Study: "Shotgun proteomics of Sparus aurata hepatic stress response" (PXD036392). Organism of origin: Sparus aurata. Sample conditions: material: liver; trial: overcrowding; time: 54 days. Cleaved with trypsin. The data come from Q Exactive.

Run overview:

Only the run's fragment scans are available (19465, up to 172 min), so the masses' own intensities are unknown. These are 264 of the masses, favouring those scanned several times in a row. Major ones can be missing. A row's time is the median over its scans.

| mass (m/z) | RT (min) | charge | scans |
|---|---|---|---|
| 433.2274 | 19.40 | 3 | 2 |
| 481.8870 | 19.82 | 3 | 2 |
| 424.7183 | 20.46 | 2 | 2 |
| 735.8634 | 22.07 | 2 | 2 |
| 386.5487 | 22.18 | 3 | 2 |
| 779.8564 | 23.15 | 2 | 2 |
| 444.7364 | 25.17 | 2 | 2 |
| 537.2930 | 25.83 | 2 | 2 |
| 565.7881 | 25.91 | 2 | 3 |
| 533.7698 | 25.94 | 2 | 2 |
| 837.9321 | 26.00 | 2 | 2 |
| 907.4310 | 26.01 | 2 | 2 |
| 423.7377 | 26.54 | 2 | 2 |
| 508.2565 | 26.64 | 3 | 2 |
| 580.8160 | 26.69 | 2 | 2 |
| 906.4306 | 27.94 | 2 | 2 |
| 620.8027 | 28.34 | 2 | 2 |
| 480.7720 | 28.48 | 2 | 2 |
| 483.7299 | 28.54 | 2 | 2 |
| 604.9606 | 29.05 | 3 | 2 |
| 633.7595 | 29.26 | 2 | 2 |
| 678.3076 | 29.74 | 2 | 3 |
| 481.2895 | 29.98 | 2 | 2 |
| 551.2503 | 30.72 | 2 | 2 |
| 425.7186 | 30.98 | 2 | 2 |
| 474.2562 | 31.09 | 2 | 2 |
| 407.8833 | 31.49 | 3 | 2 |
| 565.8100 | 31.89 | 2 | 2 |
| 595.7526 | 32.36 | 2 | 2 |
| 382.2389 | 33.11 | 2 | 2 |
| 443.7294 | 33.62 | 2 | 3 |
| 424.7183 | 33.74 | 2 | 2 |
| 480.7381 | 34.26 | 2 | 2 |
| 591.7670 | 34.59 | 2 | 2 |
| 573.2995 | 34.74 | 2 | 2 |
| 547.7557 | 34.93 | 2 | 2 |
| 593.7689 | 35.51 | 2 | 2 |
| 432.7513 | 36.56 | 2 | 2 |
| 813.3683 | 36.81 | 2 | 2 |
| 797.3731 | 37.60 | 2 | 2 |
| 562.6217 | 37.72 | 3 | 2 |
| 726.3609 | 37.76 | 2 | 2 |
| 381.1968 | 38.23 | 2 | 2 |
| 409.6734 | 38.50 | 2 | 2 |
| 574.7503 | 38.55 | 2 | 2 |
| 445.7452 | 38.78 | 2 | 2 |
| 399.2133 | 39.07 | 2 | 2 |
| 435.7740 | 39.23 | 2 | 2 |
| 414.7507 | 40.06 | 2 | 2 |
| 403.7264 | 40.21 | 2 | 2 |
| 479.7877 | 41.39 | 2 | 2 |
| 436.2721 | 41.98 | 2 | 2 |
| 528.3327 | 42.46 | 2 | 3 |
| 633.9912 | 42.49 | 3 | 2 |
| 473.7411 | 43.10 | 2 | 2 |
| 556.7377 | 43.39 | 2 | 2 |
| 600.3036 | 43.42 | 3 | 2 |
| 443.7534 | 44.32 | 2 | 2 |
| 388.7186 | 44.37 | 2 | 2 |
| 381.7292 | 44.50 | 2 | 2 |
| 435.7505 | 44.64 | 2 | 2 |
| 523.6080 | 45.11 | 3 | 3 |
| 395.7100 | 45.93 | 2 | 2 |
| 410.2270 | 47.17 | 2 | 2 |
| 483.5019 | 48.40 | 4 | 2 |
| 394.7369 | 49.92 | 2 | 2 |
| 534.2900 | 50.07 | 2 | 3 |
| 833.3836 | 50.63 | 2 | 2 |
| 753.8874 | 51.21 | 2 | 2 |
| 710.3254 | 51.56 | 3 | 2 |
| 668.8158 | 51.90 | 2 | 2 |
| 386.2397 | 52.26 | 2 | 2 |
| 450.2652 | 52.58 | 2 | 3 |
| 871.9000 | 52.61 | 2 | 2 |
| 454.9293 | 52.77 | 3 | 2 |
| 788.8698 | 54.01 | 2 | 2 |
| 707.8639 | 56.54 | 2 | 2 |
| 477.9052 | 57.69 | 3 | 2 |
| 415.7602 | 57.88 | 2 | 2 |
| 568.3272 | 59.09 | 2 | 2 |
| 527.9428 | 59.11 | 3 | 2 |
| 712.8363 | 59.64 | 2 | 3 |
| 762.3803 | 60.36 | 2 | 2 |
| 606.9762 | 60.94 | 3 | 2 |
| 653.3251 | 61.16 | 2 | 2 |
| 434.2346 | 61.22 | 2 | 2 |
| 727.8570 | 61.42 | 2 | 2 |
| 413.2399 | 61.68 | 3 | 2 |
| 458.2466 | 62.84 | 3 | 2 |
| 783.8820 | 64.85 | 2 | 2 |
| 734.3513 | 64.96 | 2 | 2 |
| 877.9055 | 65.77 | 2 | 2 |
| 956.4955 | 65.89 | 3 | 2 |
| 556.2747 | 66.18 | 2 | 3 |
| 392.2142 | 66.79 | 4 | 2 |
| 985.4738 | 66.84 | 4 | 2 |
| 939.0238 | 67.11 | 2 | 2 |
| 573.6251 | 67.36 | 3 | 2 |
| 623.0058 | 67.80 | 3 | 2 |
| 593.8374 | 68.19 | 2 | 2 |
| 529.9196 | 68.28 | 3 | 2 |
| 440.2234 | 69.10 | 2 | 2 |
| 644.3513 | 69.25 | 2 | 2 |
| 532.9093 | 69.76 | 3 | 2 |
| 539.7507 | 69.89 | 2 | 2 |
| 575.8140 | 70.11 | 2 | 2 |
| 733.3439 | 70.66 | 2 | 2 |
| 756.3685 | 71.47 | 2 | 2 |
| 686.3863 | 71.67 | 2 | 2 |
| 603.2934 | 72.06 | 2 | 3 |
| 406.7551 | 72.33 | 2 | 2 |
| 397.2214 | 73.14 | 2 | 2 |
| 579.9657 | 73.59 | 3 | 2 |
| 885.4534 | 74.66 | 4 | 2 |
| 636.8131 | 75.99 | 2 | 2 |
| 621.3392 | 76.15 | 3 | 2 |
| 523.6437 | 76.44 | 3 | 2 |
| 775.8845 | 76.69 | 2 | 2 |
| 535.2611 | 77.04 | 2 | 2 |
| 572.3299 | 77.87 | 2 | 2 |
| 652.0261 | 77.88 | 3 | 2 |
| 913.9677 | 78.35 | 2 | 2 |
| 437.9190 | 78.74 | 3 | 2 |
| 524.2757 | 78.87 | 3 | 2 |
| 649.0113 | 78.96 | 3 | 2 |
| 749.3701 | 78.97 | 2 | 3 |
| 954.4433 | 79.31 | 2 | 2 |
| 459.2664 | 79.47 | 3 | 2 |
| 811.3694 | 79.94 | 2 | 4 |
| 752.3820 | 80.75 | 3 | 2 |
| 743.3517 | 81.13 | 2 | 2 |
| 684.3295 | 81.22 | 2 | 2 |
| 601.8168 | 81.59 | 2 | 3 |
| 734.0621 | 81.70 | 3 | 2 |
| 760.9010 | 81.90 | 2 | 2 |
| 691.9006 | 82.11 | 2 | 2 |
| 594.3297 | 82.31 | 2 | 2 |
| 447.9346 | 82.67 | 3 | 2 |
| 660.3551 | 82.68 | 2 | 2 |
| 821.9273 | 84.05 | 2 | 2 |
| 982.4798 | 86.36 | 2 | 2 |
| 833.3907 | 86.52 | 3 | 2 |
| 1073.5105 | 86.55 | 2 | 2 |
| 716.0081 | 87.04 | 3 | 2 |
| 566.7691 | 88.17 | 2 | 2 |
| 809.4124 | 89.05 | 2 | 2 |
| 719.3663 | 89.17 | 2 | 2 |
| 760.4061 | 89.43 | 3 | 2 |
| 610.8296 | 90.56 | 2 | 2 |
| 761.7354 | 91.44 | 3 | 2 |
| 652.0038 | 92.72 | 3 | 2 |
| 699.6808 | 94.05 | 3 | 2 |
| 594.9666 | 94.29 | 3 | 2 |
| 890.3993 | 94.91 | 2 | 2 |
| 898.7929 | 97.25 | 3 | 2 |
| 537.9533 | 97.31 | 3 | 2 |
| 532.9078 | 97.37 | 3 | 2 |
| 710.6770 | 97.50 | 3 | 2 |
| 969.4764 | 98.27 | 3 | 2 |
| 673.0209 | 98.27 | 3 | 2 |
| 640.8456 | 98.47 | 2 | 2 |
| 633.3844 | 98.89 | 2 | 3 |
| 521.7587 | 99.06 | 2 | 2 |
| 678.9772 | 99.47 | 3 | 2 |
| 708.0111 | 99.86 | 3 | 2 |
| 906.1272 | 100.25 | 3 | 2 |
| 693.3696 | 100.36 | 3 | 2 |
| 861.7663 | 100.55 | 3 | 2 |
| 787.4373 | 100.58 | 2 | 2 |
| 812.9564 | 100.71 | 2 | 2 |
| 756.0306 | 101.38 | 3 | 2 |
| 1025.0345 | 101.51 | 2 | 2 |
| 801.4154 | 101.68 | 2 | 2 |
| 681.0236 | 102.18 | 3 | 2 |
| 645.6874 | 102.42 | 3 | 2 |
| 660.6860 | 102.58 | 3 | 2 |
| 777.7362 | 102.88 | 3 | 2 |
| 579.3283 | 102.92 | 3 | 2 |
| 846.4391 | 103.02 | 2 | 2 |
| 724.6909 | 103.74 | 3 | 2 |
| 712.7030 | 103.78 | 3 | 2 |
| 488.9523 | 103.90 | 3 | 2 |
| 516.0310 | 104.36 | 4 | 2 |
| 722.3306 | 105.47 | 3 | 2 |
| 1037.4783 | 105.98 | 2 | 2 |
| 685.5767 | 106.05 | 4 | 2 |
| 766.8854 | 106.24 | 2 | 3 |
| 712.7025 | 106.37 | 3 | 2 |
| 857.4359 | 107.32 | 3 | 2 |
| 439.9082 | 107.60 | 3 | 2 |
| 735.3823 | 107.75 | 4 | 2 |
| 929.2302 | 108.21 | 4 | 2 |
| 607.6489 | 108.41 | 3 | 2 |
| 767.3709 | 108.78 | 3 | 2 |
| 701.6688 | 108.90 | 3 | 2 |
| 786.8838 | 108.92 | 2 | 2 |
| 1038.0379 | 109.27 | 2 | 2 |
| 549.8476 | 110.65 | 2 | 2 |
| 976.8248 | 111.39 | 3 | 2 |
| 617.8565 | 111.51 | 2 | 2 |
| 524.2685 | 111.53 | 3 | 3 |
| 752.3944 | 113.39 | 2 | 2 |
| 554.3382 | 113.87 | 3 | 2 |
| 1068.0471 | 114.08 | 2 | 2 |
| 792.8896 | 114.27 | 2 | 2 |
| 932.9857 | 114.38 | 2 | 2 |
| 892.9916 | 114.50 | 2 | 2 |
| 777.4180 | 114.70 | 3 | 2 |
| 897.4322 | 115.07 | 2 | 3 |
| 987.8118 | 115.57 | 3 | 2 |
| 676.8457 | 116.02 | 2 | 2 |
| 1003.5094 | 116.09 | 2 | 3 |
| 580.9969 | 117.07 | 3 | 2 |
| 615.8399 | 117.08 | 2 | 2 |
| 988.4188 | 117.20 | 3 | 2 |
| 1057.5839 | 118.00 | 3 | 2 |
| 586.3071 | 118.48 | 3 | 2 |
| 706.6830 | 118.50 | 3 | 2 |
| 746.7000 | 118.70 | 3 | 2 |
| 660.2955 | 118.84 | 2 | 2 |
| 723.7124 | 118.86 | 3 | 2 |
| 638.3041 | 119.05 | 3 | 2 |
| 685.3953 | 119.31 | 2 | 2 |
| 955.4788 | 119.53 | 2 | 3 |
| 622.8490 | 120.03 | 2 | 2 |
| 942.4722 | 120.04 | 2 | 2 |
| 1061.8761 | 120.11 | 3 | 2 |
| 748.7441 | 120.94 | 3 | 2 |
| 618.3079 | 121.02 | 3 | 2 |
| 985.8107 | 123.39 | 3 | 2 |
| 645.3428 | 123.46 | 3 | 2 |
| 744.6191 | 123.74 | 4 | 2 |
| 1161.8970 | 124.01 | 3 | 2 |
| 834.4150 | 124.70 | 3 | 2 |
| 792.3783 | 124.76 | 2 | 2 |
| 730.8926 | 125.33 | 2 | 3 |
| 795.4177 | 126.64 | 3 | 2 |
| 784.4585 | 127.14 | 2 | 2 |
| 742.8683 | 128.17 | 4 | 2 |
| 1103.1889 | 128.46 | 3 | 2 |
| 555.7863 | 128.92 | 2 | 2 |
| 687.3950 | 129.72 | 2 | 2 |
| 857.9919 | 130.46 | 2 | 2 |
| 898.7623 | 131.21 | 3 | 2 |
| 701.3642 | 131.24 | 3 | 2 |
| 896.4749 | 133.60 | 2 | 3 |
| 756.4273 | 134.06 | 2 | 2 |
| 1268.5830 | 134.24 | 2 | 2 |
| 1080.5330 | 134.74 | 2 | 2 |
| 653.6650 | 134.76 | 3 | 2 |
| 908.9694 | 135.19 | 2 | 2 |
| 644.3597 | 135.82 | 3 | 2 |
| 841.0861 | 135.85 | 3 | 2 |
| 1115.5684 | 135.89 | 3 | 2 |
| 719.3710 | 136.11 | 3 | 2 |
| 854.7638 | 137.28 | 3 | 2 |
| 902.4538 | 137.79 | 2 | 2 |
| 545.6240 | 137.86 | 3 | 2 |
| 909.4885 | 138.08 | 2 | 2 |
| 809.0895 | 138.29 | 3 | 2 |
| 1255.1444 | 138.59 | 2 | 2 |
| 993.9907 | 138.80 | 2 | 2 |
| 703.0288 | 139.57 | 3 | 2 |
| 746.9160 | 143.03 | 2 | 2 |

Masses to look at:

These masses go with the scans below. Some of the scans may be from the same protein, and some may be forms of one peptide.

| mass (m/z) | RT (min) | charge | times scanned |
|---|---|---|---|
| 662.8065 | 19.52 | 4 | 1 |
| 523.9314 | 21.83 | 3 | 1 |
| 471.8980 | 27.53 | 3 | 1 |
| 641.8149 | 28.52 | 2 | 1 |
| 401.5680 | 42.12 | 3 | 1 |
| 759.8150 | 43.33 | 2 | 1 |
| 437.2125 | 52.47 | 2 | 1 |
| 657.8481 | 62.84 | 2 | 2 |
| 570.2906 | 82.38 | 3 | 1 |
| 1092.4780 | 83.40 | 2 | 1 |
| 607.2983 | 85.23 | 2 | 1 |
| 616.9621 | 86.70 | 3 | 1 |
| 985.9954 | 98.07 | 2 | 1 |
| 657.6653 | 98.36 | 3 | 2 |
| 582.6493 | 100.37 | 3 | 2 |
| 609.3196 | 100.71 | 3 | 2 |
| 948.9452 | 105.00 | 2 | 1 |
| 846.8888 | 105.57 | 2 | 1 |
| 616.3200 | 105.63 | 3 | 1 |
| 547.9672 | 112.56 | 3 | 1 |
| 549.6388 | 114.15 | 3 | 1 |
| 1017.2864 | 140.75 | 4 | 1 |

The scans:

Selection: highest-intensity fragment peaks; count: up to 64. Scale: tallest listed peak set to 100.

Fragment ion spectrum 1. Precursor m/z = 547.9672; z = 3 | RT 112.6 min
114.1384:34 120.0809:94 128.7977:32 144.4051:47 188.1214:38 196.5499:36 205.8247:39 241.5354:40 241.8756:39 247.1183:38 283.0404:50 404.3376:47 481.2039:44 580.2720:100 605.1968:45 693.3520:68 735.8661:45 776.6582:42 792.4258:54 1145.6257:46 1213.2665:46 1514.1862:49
Top candidate: IDDHVLVIGGDTLFK (prob. 90%)
Protein: Zgc:136439 (zgc:136439, A0A671V241)
Explained peaks: immonium F 120.08 | b4 481.20 | b5 580.27 | b6 693.35 | b7 792.43

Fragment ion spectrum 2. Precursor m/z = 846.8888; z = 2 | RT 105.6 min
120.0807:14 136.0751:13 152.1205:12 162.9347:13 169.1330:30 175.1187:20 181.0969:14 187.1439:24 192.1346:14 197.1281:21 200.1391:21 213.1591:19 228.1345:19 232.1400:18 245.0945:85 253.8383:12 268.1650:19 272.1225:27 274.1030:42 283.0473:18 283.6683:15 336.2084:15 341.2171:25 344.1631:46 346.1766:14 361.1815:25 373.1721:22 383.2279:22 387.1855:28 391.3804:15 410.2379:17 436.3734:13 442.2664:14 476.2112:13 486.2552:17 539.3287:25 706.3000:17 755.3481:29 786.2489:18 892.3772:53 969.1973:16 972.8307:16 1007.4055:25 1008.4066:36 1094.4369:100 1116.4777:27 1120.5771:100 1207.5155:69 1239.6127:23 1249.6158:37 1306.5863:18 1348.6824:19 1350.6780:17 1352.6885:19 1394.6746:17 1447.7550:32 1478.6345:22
Top candidate: LTGDVLSDWTEDEGR (prob. 99%)
Protein: Aspartate dehydrogenase domain-containing protein (aspdh, A0A671VRU8)
Explained peaks: y1 175.12 | a2 187.14 | b2-H2O 197.13 | y2 232.14 | internal GDV 272.12 | internal TGD 274.10 | y3 361.18 | internal TGDV 373.17 | b4 387.19 | y4 476.21 | b5 486.26 | y6 706.30 | y7 892.38 | y8 1007.41 | y9 1094.44 | y10 1207.52 | y11 1306.59 | y13 1478.63

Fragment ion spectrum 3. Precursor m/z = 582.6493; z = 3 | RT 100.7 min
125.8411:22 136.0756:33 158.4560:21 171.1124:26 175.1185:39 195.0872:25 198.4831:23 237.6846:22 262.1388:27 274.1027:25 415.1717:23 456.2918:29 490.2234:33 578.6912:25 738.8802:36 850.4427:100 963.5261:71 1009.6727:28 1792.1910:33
Top candidate: IGVVGYGHLGQYLVDR (prob. 90%)
Protein: Aspartate dehydrogenase domain-containing protein (aspdh, A0A671VRU8)
Explained peaks: immonium Y 136.08 | b2 171.11 | y1 175.12 | internal GH 195.09 | internal GYGH 415.17 | y13²⁺ 738.88 | y7 850.44 | y8 963.53

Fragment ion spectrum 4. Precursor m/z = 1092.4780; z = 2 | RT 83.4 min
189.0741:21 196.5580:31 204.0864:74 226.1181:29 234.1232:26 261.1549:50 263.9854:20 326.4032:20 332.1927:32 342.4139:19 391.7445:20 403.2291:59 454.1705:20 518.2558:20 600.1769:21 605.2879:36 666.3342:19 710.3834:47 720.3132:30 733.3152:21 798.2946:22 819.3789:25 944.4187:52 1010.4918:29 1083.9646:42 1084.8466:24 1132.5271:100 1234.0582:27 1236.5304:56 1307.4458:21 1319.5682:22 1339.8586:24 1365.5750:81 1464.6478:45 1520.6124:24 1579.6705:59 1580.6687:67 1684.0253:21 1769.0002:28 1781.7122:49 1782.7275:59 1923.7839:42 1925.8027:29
Top candidate: NFFTRYDYEEVDSDAANK (prob. 99%)
Protein: Phosphoglucomutase 1 (efcab7, A0A671W698)
Explained peaks: a2 234.12 | y2 261.15 | y3 332.19 | y4 403.23 | y5 518.26 | y6 605.29 | b5 666.33 | y7 720.31 | y8 819.38 | b7 944.42 | precursor-NH3²⁺ 1083.96 | b9 1236.53 | b10 1365.58 | b11 1464.65 | b12 1579.67 | b12 13C 1580.67 | b14 1781.71 | b14 13C 1782.73 | b16 1923.78

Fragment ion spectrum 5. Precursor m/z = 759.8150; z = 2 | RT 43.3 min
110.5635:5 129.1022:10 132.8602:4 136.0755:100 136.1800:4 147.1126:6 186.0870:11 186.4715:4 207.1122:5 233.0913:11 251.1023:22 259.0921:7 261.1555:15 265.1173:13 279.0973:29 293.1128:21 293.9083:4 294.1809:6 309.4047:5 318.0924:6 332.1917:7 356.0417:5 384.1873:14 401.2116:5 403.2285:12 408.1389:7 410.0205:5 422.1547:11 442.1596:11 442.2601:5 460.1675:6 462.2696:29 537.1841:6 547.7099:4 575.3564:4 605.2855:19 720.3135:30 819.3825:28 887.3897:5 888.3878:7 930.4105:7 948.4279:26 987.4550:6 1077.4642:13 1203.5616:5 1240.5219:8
Relative to scan 4, this peptide measures about 665.33 Da lighter. Recurring here: scan 4's y2, y3, y4, y6, y7 and y8. Shifted by that mass: scan 4's b7 to 279.10 (b2 here).
Top candidate: YDYEEVDSDAANK (prob. 99%)
Protein: Phosphoglucomutase 1 (efcab7, A0A671W698)
Explained peaks: y1-H2O 129.10 | immonium Y 136.08 | y1 147.11 | internal AN 186.09 | a2 251.10 | internal EE 259.09 | y2 261.16 | internal YE-CO 265.12 | b2 279.10 | internal YE 293.11 | internal DSD 318.09 | y3 332.19 | y4 403.23 | internal DYE 408.14 | internal YEE 422.15 | b3 442.16 | internal DYEE 537.18 | y6 605.29 | y7 720.31 | y8 819.38 | y9-H2O 930.41 | y9 948.43 | y10 1077.46 | y11 1240.52

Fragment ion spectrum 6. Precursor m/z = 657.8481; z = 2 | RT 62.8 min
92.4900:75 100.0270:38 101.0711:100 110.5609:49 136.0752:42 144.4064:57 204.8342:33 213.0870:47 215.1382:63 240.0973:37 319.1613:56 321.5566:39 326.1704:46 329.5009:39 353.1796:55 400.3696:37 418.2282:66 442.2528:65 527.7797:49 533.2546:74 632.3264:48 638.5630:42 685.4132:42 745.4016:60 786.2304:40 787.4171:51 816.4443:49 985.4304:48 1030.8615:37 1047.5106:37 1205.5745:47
Top candidate: EIQQALVDVGDK (prob. 99%)
Protein: Ufm1-specific protease 2 (UFSP2, A0A671WA50)
Explained peaks: immonium Q 101.07 | a2 215.14 | y3 319.16 | b3-H2O 353.18 | y4 418.23 | y10-H2O²⁺ 527.78 | y5 533.25 | y6 632.33 | y7 745.40 | y8 816.44

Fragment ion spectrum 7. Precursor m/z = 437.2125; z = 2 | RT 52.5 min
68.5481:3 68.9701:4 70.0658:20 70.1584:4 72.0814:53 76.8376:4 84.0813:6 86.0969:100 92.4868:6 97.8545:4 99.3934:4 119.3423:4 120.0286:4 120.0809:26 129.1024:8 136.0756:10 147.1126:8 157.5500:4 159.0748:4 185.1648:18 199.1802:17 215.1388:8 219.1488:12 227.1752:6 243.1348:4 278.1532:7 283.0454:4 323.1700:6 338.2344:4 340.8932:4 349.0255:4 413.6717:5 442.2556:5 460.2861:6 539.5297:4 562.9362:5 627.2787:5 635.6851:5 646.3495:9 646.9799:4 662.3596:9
Top candidate: VFDAYMK (prob. 35%)
Protein: Annexin (ANXA5, A0A671YXJ0), if the peptide is right
Explained peaks: immonium V 72.08 | immonium K-NH3 84.08 | immonium F 120.08 | y1-H2O 129.10 | immonium Y 136.08 | y1 147.11 | a2 219.15 | y2 278.15 | y5 627.28

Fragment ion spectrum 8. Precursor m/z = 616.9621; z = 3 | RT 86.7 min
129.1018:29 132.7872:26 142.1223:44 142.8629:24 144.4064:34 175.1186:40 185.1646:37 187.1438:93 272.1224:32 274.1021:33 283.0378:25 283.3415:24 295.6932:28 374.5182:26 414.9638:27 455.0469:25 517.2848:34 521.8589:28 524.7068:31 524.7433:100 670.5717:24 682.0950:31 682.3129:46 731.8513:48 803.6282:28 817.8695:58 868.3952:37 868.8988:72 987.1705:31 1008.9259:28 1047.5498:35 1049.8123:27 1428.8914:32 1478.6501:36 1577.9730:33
Top candidate: LTGDVLSDWTEDEGRR (prob. 90%)
Protein: Aspartate dehydrogenase domain-containing protein (aspdh, A0A671VRU8)
Explained peaks: y1 175.12 | a2 187.14 | internal GDV 272.12 | internal TGD 274.10 | y4 517.28 | y8²⁺ 524.74 | y11²⁺ 682.31 | y12²⁺ 731.85 | y14²⁺ 817.87 | y15²⁺ 868.40 | y15²⁺ 13C 868.90

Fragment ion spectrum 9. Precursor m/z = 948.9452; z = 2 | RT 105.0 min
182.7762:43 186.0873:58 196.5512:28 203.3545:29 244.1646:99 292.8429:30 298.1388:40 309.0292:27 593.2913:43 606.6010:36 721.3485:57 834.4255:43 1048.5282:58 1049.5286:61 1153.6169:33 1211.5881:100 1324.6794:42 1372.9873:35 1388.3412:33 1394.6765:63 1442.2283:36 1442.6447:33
Top candidate: GQEEELYVDIGAYGEPK (prob. 99%)
Protein: Delta(24)-sterol reductase (DHCR24, A0A671UYJ1)
Explained peaks: b2 186.09 | y2 244.16 | y5 593.29 | y7 721.35 | y8 834.43 | y10 1048.53 | y10 13C 1049.53 | y11 1211.59 | y12 1324.68

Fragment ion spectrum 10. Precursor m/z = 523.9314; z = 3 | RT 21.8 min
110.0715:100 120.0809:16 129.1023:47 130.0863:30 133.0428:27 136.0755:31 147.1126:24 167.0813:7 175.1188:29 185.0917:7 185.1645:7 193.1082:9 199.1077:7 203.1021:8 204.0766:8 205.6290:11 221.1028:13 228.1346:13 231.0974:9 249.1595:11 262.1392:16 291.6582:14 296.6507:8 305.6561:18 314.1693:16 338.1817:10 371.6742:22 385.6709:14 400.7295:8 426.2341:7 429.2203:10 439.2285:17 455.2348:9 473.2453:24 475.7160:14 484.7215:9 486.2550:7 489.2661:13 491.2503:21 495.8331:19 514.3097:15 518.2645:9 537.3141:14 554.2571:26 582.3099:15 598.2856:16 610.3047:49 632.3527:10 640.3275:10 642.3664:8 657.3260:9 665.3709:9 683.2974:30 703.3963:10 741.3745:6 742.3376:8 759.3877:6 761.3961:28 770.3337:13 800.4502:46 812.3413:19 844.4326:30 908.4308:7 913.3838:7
Top candidate: RNTTHC[Carbamidomethyl]PTINLDK (prob. 99%)
Protein: Large ribosomal subunit protein uL15 (RPL27A, A0A671YIZ3)
Explained peaks: immonium H 110.07 | y1-H2O 129.10 | y1-NH3 130.09 | immonium C(cam) 133.04 | y1 147.11 | y2 262.14 | b5-H2O²⁺ 296.65 | b5²⁺ 305.66 | b6²⁺ 385.67 | y7²⁺ 400.73 | internal PTIN 426.23 | b4-H2O 455.23 | b4 473.25 | b8-H2O²⁺ 475.72 | b8²⁺ 484.72 | y4 489.27 | a5 582.31 | b10²⁺ 598.29 | b5 610.30 | y6 703.40 | a6 742.34 | b6 770.33 | y7 800.45

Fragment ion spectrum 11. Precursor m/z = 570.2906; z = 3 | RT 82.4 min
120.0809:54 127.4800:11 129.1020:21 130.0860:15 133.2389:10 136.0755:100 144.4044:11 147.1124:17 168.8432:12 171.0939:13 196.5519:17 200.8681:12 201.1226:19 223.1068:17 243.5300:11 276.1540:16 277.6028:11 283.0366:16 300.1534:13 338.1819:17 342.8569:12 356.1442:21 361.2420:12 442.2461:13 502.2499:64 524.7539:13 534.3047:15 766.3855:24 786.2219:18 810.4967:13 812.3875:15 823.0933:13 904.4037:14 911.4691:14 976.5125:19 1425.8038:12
Top candidate: VTHPVYSLYFPEEK (prob. 99%)
Protein: Translocation protein SEC63 homolog (SEC63, A0A671WH94)
Explained peaks: immonium F 120.08 | y1-H2O 129.10 | y1-NH3 130.09 | immonium Y 136.08 | y1 147.11 | b2 201.12 | y2 276.15 | b3 338.18 | internal PEE 356.14 | y4 502.25 | b5 534.30 | b7-H2O 766.39 | y6 812.39

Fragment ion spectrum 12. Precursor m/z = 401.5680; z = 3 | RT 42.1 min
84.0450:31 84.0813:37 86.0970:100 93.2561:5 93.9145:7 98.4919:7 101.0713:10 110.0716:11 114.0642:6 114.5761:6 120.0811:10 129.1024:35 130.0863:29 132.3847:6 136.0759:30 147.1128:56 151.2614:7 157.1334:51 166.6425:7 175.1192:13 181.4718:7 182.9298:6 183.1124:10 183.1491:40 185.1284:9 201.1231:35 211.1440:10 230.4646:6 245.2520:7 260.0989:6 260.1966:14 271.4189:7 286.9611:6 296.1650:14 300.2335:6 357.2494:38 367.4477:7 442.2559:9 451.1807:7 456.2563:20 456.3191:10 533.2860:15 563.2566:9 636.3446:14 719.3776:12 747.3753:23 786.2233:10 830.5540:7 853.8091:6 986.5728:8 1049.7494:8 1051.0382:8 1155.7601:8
Top candidate: AIRDYQVPLK (prob. 99%)
Protein: ATP-citrate synthase (ACLY, A0A671XM43)
Explained peaks: immonium Q-NH3 84.05 | immonium K-NH3 84.08 | immonium L/I 86.10 | immonium Q 101.07 | y1-H2O 129.10 | y1-NH3 130.09 | immonium Y 136.08 | y1 147.11 | a2 157.13 | internal PL-CO 183.15 | b2 185.13 | internal PL 211.14 | y2 260.20 | y3 357.25 | b4 456.26 | y4 456.32 | internal RDYQ 563.26 | b6 747.38

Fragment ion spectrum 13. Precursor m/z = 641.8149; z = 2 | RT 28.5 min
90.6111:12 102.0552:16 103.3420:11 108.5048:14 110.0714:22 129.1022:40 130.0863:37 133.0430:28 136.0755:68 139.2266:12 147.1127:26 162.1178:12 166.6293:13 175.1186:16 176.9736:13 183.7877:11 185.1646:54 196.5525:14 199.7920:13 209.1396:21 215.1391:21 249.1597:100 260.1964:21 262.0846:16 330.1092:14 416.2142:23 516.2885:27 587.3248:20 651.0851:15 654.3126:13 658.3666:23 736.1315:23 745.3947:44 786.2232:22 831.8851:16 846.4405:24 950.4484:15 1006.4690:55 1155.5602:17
Top candidate: YIC[Carbamidomethyl]TSAAVQNR (prob. 99%)
Protein: ATP-citrate synthase (ACLY, A0A671XM43)
Explained peaks: immonium C(cam) 133.04 | immonium Y 136.08 | y1 175.12 | a2 249.16 | y4 516.29 | y5 587.32 | y6 658.37 | y7 745.39 | y8 846.44 | y9 1006.47

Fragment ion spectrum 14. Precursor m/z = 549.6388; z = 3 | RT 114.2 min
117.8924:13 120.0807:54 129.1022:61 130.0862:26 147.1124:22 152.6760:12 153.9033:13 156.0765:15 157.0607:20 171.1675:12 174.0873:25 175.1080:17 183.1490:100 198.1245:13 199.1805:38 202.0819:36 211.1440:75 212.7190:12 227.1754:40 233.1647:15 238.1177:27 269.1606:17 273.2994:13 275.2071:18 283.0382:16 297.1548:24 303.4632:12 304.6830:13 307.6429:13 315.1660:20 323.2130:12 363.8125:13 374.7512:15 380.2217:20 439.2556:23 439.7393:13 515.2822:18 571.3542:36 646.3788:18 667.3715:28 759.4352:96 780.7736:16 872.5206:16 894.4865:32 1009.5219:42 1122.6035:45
Top candidate: NSLPLLDTFIEEKK (prob. 99%)
Protein: Zgc:136439 (zgc:136439, A0A671V241)
Explained peaks: immonium F 120.08 | y1-H2O 129.10 | y1-NH3 130.09 | y1 147.11 | a2 174.09 | b2 202.08 | y2 275.21 | b3-H2O 297.15 | b3 315.17 | internal PLLD 439.26 | y4-H2O 515.28 | y5 646.38 | y7 894.49 | y8 1009.52 | y9 1122.60

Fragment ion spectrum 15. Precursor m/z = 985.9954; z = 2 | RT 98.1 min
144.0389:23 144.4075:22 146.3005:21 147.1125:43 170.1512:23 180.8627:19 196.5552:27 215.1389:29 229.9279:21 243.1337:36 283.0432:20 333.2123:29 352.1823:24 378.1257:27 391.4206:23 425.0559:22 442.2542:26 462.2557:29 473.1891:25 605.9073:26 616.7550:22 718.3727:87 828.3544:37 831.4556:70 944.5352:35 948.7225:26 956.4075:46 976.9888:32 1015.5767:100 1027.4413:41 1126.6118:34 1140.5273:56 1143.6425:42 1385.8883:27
Top candidate: ELFDDAHQAILGAQESVK (prob. 99%)
Protein: glutathione transferase (gstt1b, A0A671UWT7)
Explained peaks: y1 147.11 | a2 215.14 | b2 243.13 | y3 333.21 | internal FDD 378.13 | y4 462.26 | y7 718.37 | b7 828.35 | y8 831.46 | y9 944.54 | b8 956.41 | precursor-H2O²⁺ 976.99 | y10 1015.58 | b9 1027.44 | y11-NH3 1126.61 | b10 1140.53 | y11 1143.64

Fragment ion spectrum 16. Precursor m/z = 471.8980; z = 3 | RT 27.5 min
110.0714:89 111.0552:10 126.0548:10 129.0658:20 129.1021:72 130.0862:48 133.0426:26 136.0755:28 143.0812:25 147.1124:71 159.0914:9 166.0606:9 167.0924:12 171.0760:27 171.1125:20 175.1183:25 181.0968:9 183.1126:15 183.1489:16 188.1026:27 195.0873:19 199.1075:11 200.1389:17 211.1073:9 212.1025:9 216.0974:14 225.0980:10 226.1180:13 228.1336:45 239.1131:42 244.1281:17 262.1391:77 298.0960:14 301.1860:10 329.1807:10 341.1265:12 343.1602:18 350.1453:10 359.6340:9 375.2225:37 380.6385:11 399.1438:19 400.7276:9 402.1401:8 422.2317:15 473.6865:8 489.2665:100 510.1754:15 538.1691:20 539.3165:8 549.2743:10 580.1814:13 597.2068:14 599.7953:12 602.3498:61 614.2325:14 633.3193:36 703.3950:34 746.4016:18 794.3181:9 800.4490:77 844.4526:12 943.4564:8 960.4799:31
Relative to scan 10, this peptide measures about 156.10 Da lighter. The peaks in common include scan 10's y1, y2, y4, y6, y7 and y7²⁺. Moved by the same mass: scan 10's b6 to 614.23 (b5 here).
Top candidate: NTTHC[Carbamidomethyl]PTINLDK (prob. 99%)
Protein: Large ribosomal subunit protein uL15 (RPL27A, A0A671YIZ3)
Explained peaks: immonium H 110.07 | y1-H2O 129.10 | y1-NH3 130.09 | immonium C(cam) 133.04 | y1 147.11 | internal PT-CO 171.11 | internal PT-H2O 181.10 | a2 188.10 | internal PT 199.11 | internal IN-CO 200.14 | b2 216.10 | internal IN 228.13 | internal TH 239.11 | y2-H2O 244.13 | y2 262.14 | internal HC[Carbamidomethyl] 298.10 | internal TIN 329.18 | internal NLD 343.16 | y3 375.22 | internal THC[Carbamidomethyl] 399.14 | y7²⁺ 400.73 | y4 489.27 | internal PTINL 539.32 | y9²⁺ 549.27 | b5-NH3 597.21 | y10²⁺ 599.80 | y5 602.35 | b5 614.23 | y6 703.40 | b7-H2O 794.32 | y7 800.45 | y8-NH3 943.46 | y8 960.48

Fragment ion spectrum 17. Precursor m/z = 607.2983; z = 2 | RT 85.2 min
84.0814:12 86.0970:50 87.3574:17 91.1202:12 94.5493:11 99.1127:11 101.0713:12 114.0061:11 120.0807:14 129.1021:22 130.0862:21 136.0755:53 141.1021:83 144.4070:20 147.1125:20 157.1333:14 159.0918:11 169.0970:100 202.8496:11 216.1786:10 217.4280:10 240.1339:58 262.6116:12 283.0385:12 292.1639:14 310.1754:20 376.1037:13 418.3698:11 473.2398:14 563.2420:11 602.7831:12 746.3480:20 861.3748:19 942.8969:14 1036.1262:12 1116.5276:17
Top candidate: PAAIDWSYYK (prob. 99%)
Protein: ATP synthase subunit d, mitochondrial (ATP5PD, A0A671Z023)
Explained peaks: immonium K-NH3 84.08 | immonium L/I 86.10 | y1-H2O 129.10 | y1-NH3 130.09 | immonium Y 136.08 | a2 141.10 | y1 147.11 | immonium W 159.09 | b2 169.10 | b3 240.13 | y2-H2O 292.16 | y2 310.18 | y3 473.24 | y5 746.35 | y6 861.37 | y9 1116.53

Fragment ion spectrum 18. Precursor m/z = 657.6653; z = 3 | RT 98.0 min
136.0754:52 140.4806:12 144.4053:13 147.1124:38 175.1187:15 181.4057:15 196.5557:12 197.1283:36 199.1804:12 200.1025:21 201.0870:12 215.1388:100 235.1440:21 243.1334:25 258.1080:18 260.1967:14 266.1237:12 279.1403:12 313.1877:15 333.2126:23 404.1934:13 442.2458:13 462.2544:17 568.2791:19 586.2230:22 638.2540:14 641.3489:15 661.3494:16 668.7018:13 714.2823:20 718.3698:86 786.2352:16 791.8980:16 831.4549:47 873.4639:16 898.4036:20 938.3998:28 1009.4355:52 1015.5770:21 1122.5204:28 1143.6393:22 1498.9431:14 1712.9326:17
The same neutral mass as scan 15, in a different charge state and at about the same time. The peaks in common include that scan's b2, y1, y3, y4, y7, y8, y10 and y11.
Top candidate: ELFDDAHQAILGAQESVK (prob. 99%)
Protein: glutathione transferase (gstt1b, A0A671UWT7)
Explained peaks: y1 147.11 | internal QA 200.10 | a2 215.14 | b2 243.13 | internal QE 258.11 | internal HQ 266.12 | internal QAI 313.19 | y3 333.21 | y4 462.25 | y6 661.35 | y7 718.37 | y8 831.45 | b8-H2O 938.40 | b9-H2O 1009.44 | y10 1015.58 | b10-H2O 1122.52 | y11 1143.64

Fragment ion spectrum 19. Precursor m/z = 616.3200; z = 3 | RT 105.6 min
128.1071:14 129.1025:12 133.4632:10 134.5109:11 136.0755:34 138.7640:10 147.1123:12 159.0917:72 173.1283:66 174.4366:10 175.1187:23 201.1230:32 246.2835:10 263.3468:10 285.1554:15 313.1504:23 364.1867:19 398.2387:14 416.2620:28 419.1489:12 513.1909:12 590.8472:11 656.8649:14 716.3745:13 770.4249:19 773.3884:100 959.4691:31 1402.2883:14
Top candidate: TVYVPSGALWGGQDIQR (prob. 90%)
Protein: Aspartate dehydrogenase domain-containing protein (aspdh, A0A671VRU8)
Explained peaks: immonium Y 136.08 | immonium W 159.09 | a2 173.13 | y1 175.12 | b2 201.12 | internal PSGA 313.15 | b3 364.19 | y3 416.26 | y6 716.37 | y7 773.39 | y8 959.47

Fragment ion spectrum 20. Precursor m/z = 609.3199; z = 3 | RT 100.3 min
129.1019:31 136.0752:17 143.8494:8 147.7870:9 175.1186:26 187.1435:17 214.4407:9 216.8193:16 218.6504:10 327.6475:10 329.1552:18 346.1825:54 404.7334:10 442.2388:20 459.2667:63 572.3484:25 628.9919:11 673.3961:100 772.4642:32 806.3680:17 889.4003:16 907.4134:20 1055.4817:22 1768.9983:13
Top candidate: KFGTDEQTFVTILGNR (prob. 99%)
Protein: Annexin (ANXA5, A0A671YXJ0)
Explained peaks: y1 175.12 | y3-NH3 329.16 | y3 346.18 | y4-NH3 442.24 | y4 459.27 | y5 572.35 | y6 673.40 | y7 772.46 | b7 806.37 | b8-H2O 889.40 | b8 907.41

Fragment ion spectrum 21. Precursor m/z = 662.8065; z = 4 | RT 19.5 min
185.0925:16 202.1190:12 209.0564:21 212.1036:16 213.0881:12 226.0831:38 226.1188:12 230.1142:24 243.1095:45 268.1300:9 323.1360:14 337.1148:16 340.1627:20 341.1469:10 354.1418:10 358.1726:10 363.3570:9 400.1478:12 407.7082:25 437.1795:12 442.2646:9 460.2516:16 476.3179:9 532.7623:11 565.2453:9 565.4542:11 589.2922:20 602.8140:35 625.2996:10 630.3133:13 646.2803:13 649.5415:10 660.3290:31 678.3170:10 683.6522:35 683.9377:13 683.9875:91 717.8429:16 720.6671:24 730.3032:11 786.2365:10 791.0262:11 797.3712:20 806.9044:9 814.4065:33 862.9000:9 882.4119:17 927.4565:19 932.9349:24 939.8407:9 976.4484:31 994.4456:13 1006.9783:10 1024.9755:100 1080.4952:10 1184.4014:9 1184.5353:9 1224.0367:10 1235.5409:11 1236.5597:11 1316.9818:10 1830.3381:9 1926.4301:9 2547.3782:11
Top candidate: NQQTQPSTSNQDDRPHPQESPTR (prob. 99%)
Protein: Thromboxane-A synthase (TBXAS1, A0A671YJX6)
Explained peaks: internal PS 185.09 | internal QT-CO 202.12 | internal QT-H2O 212.10 | b2-NH3 226.08 | internal QP 226.12 | internal QT 230.11 | b2 243.11 | internal QQT-H2O 340.16 | b3-NH3 354.14 | internal QQT 358.17 | y7²⁺ 407.71 | y4 460.25 | y5 589.29 | y10²⁺ 602.81 | y11²⁺ 660.33 | y18³⁺ 683.65 | y12²⁺ 717.84 | y7 814.41 | y15²⁺ 882.41 | y16²⁺ 932.93 | y17²⁺ 976.45 | y18²⁺ 1024.98 | y19-NH3²⁺ 1080.50

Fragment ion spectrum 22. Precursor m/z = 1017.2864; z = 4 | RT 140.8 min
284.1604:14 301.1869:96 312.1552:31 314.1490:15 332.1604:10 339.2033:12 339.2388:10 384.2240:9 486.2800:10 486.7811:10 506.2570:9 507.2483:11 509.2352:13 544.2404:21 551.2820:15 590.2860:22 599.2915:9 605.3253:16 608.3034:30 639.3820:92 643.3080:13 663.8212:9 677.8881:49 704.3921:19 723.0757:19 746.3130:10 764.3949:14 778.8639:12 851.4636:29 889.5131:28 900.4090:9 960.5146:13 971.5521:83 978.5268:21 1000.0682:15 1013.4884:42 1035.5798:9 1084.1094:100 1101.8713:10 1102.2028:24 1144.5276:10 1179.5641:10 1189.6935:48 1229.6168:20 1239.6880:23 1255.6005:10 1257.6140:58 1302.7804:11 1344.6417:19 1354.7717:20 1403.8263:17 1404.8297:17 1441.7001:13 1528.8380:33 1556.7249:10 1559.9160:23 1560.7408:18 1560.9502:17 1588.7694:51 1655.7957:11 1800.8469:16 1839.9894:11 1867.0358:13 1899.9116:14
Top candidate: MLPAMDRPMTLPSFPDVPAGGPEVGVTLPLKPDPQIPGK (prob. 85%)
Protein: Fetuin B (LOC115591718, A0A671VS13)
Explained peaks: y3-NH3 284.16 | y3 301.19 | internal PDV 312.16 | internal PSF-H2O 314.15 | internal PSF 332.16 | internal PQI 339.20 | internal PLK 339.24 | internal PAGGPE 509.24 | internal PSFPD 544.24 | internal PDPQI 551.28 | y6 639.38 | internal PSFPDV 643.31 | y22³⁺ 723.08 | y8 851.46 | y19²⁺ 971.55 | y20²⁺ 1000.07 | y21²⁺ 1035.58 | y22²⁺ 1084.11 | b10 1144.53 | y11 1189.69 | a11 1229.62 | y25²⁺ 1239.69 | b11 1257.61 | y12 1302.78 | y13 1403.83 | y13 13C 1404.83 | b13 1441.70 | y15 1559.92 | b14 1588.77 | b16 1800.85 | b17 1899.91

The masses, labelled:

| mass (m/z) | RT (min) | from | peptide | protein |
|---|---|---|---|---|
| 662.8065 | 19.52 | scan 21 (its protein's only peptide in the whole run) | NQQTQPSTSNQDDRPHPQESPTR | TBXAS1 (rests on one peptide) |
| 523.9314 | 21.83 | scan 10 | RNTTHC[Carbamidomethyl]PTINLDK | RPL27A |
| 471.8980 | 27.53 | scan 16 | NTTHC[Carbamidomethyl]PTINLDK | RPL27A |
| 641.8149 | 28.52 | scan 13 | YIC[Carbamidomethyl]TSAAVQNR | ACLY |
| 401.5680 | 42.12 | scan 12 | AIRDYQVPLK | ACLY |
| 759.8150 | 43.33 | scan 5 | YDYEEVDSDAANK | efcab7 |
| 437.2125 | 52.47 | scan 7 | VFDAYMK (only a guess) | ANXA5, if the peptide is right |
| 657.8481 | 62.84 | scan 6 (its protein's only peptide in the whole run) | EIQQALVDVGDK | UFSP2 (rests on one peptide) |
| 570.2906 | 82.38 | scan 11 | VTHPVYSLYFPEEK | SEC63 |
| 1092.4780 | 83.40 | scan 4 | NFFTRYDYEEVDSDAANK | efcab7 |
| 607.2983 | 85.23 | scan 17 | PAAIDWSYYK | ATP5PD |
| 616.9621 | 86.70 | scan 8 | LTGDVLSDWTEDEGRR | aspdh |
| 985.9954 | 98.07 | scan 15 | ELFDDAHQAILGAQESVK | gstt1b |
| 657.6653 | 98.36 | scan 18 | ELFDDAHQAILGAQESVK | gstt1b |
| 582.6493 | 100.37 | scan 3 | IGVVGYGHLGQYLVDR | aspdh |
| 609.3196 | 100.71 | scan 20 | KFGTDEQTFVTILGNR | ANXA5 |
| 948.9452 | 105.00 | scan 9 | GQEEELYVDIGAYGEPK | DHCR24 |
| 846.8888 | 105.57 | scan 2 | LTGDVLSDWTEDEGR | aspdh |
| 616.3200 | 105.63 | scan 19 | TVYVPSGALWGGQDIQR | aspdh |
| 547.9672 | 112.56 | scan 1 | IDDHVLVIGGDTLFK | Zgc:136439 (A0A671V241) |
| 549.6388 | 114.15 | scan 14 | NSLPLLDTFIEEKK | Zgc:136439 (A0A671V241) |
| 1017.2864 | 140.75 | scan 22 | MLPAMDRPMTLPSFPDVPAGGPEVGVTLPLKPDPQIPGK | Fetuin B (A0A671VS13) |

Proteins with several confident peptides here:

- Scans 1 and 14: 2 peptides of Zgc:136439 (zgc:136439, A0A671V241). These scans cover residues 112-126 and 202-215 of its 274 residues.
- Scans 2, 3, 8 and 19: 4 peptides of Aspartate dehydrogenase domain-containing protein (aspdh, A0A671VRU8). These scans cover residues 10-25, 121-137 and 160-175 of its 273 residues.
- Scans 4 and 5: 2 peptides of Phosphoglucomutase 1 (efcab7, A0A671W698). These scans cover residues 482-499 of its 621 residues.
- Scans 10 and 16: 2 peptides of Large ribosomal subunit protein uL15 (RPL27A, A0A671YIZ3). These scans cover residues 65-77 of its 148 residues.
- Scans 12 and 13: 2 peptides of ATP-citrate synthase (ACLY, A0A671XM43). These scans cover residues 18-28 and 360-369 of its 1103 residues.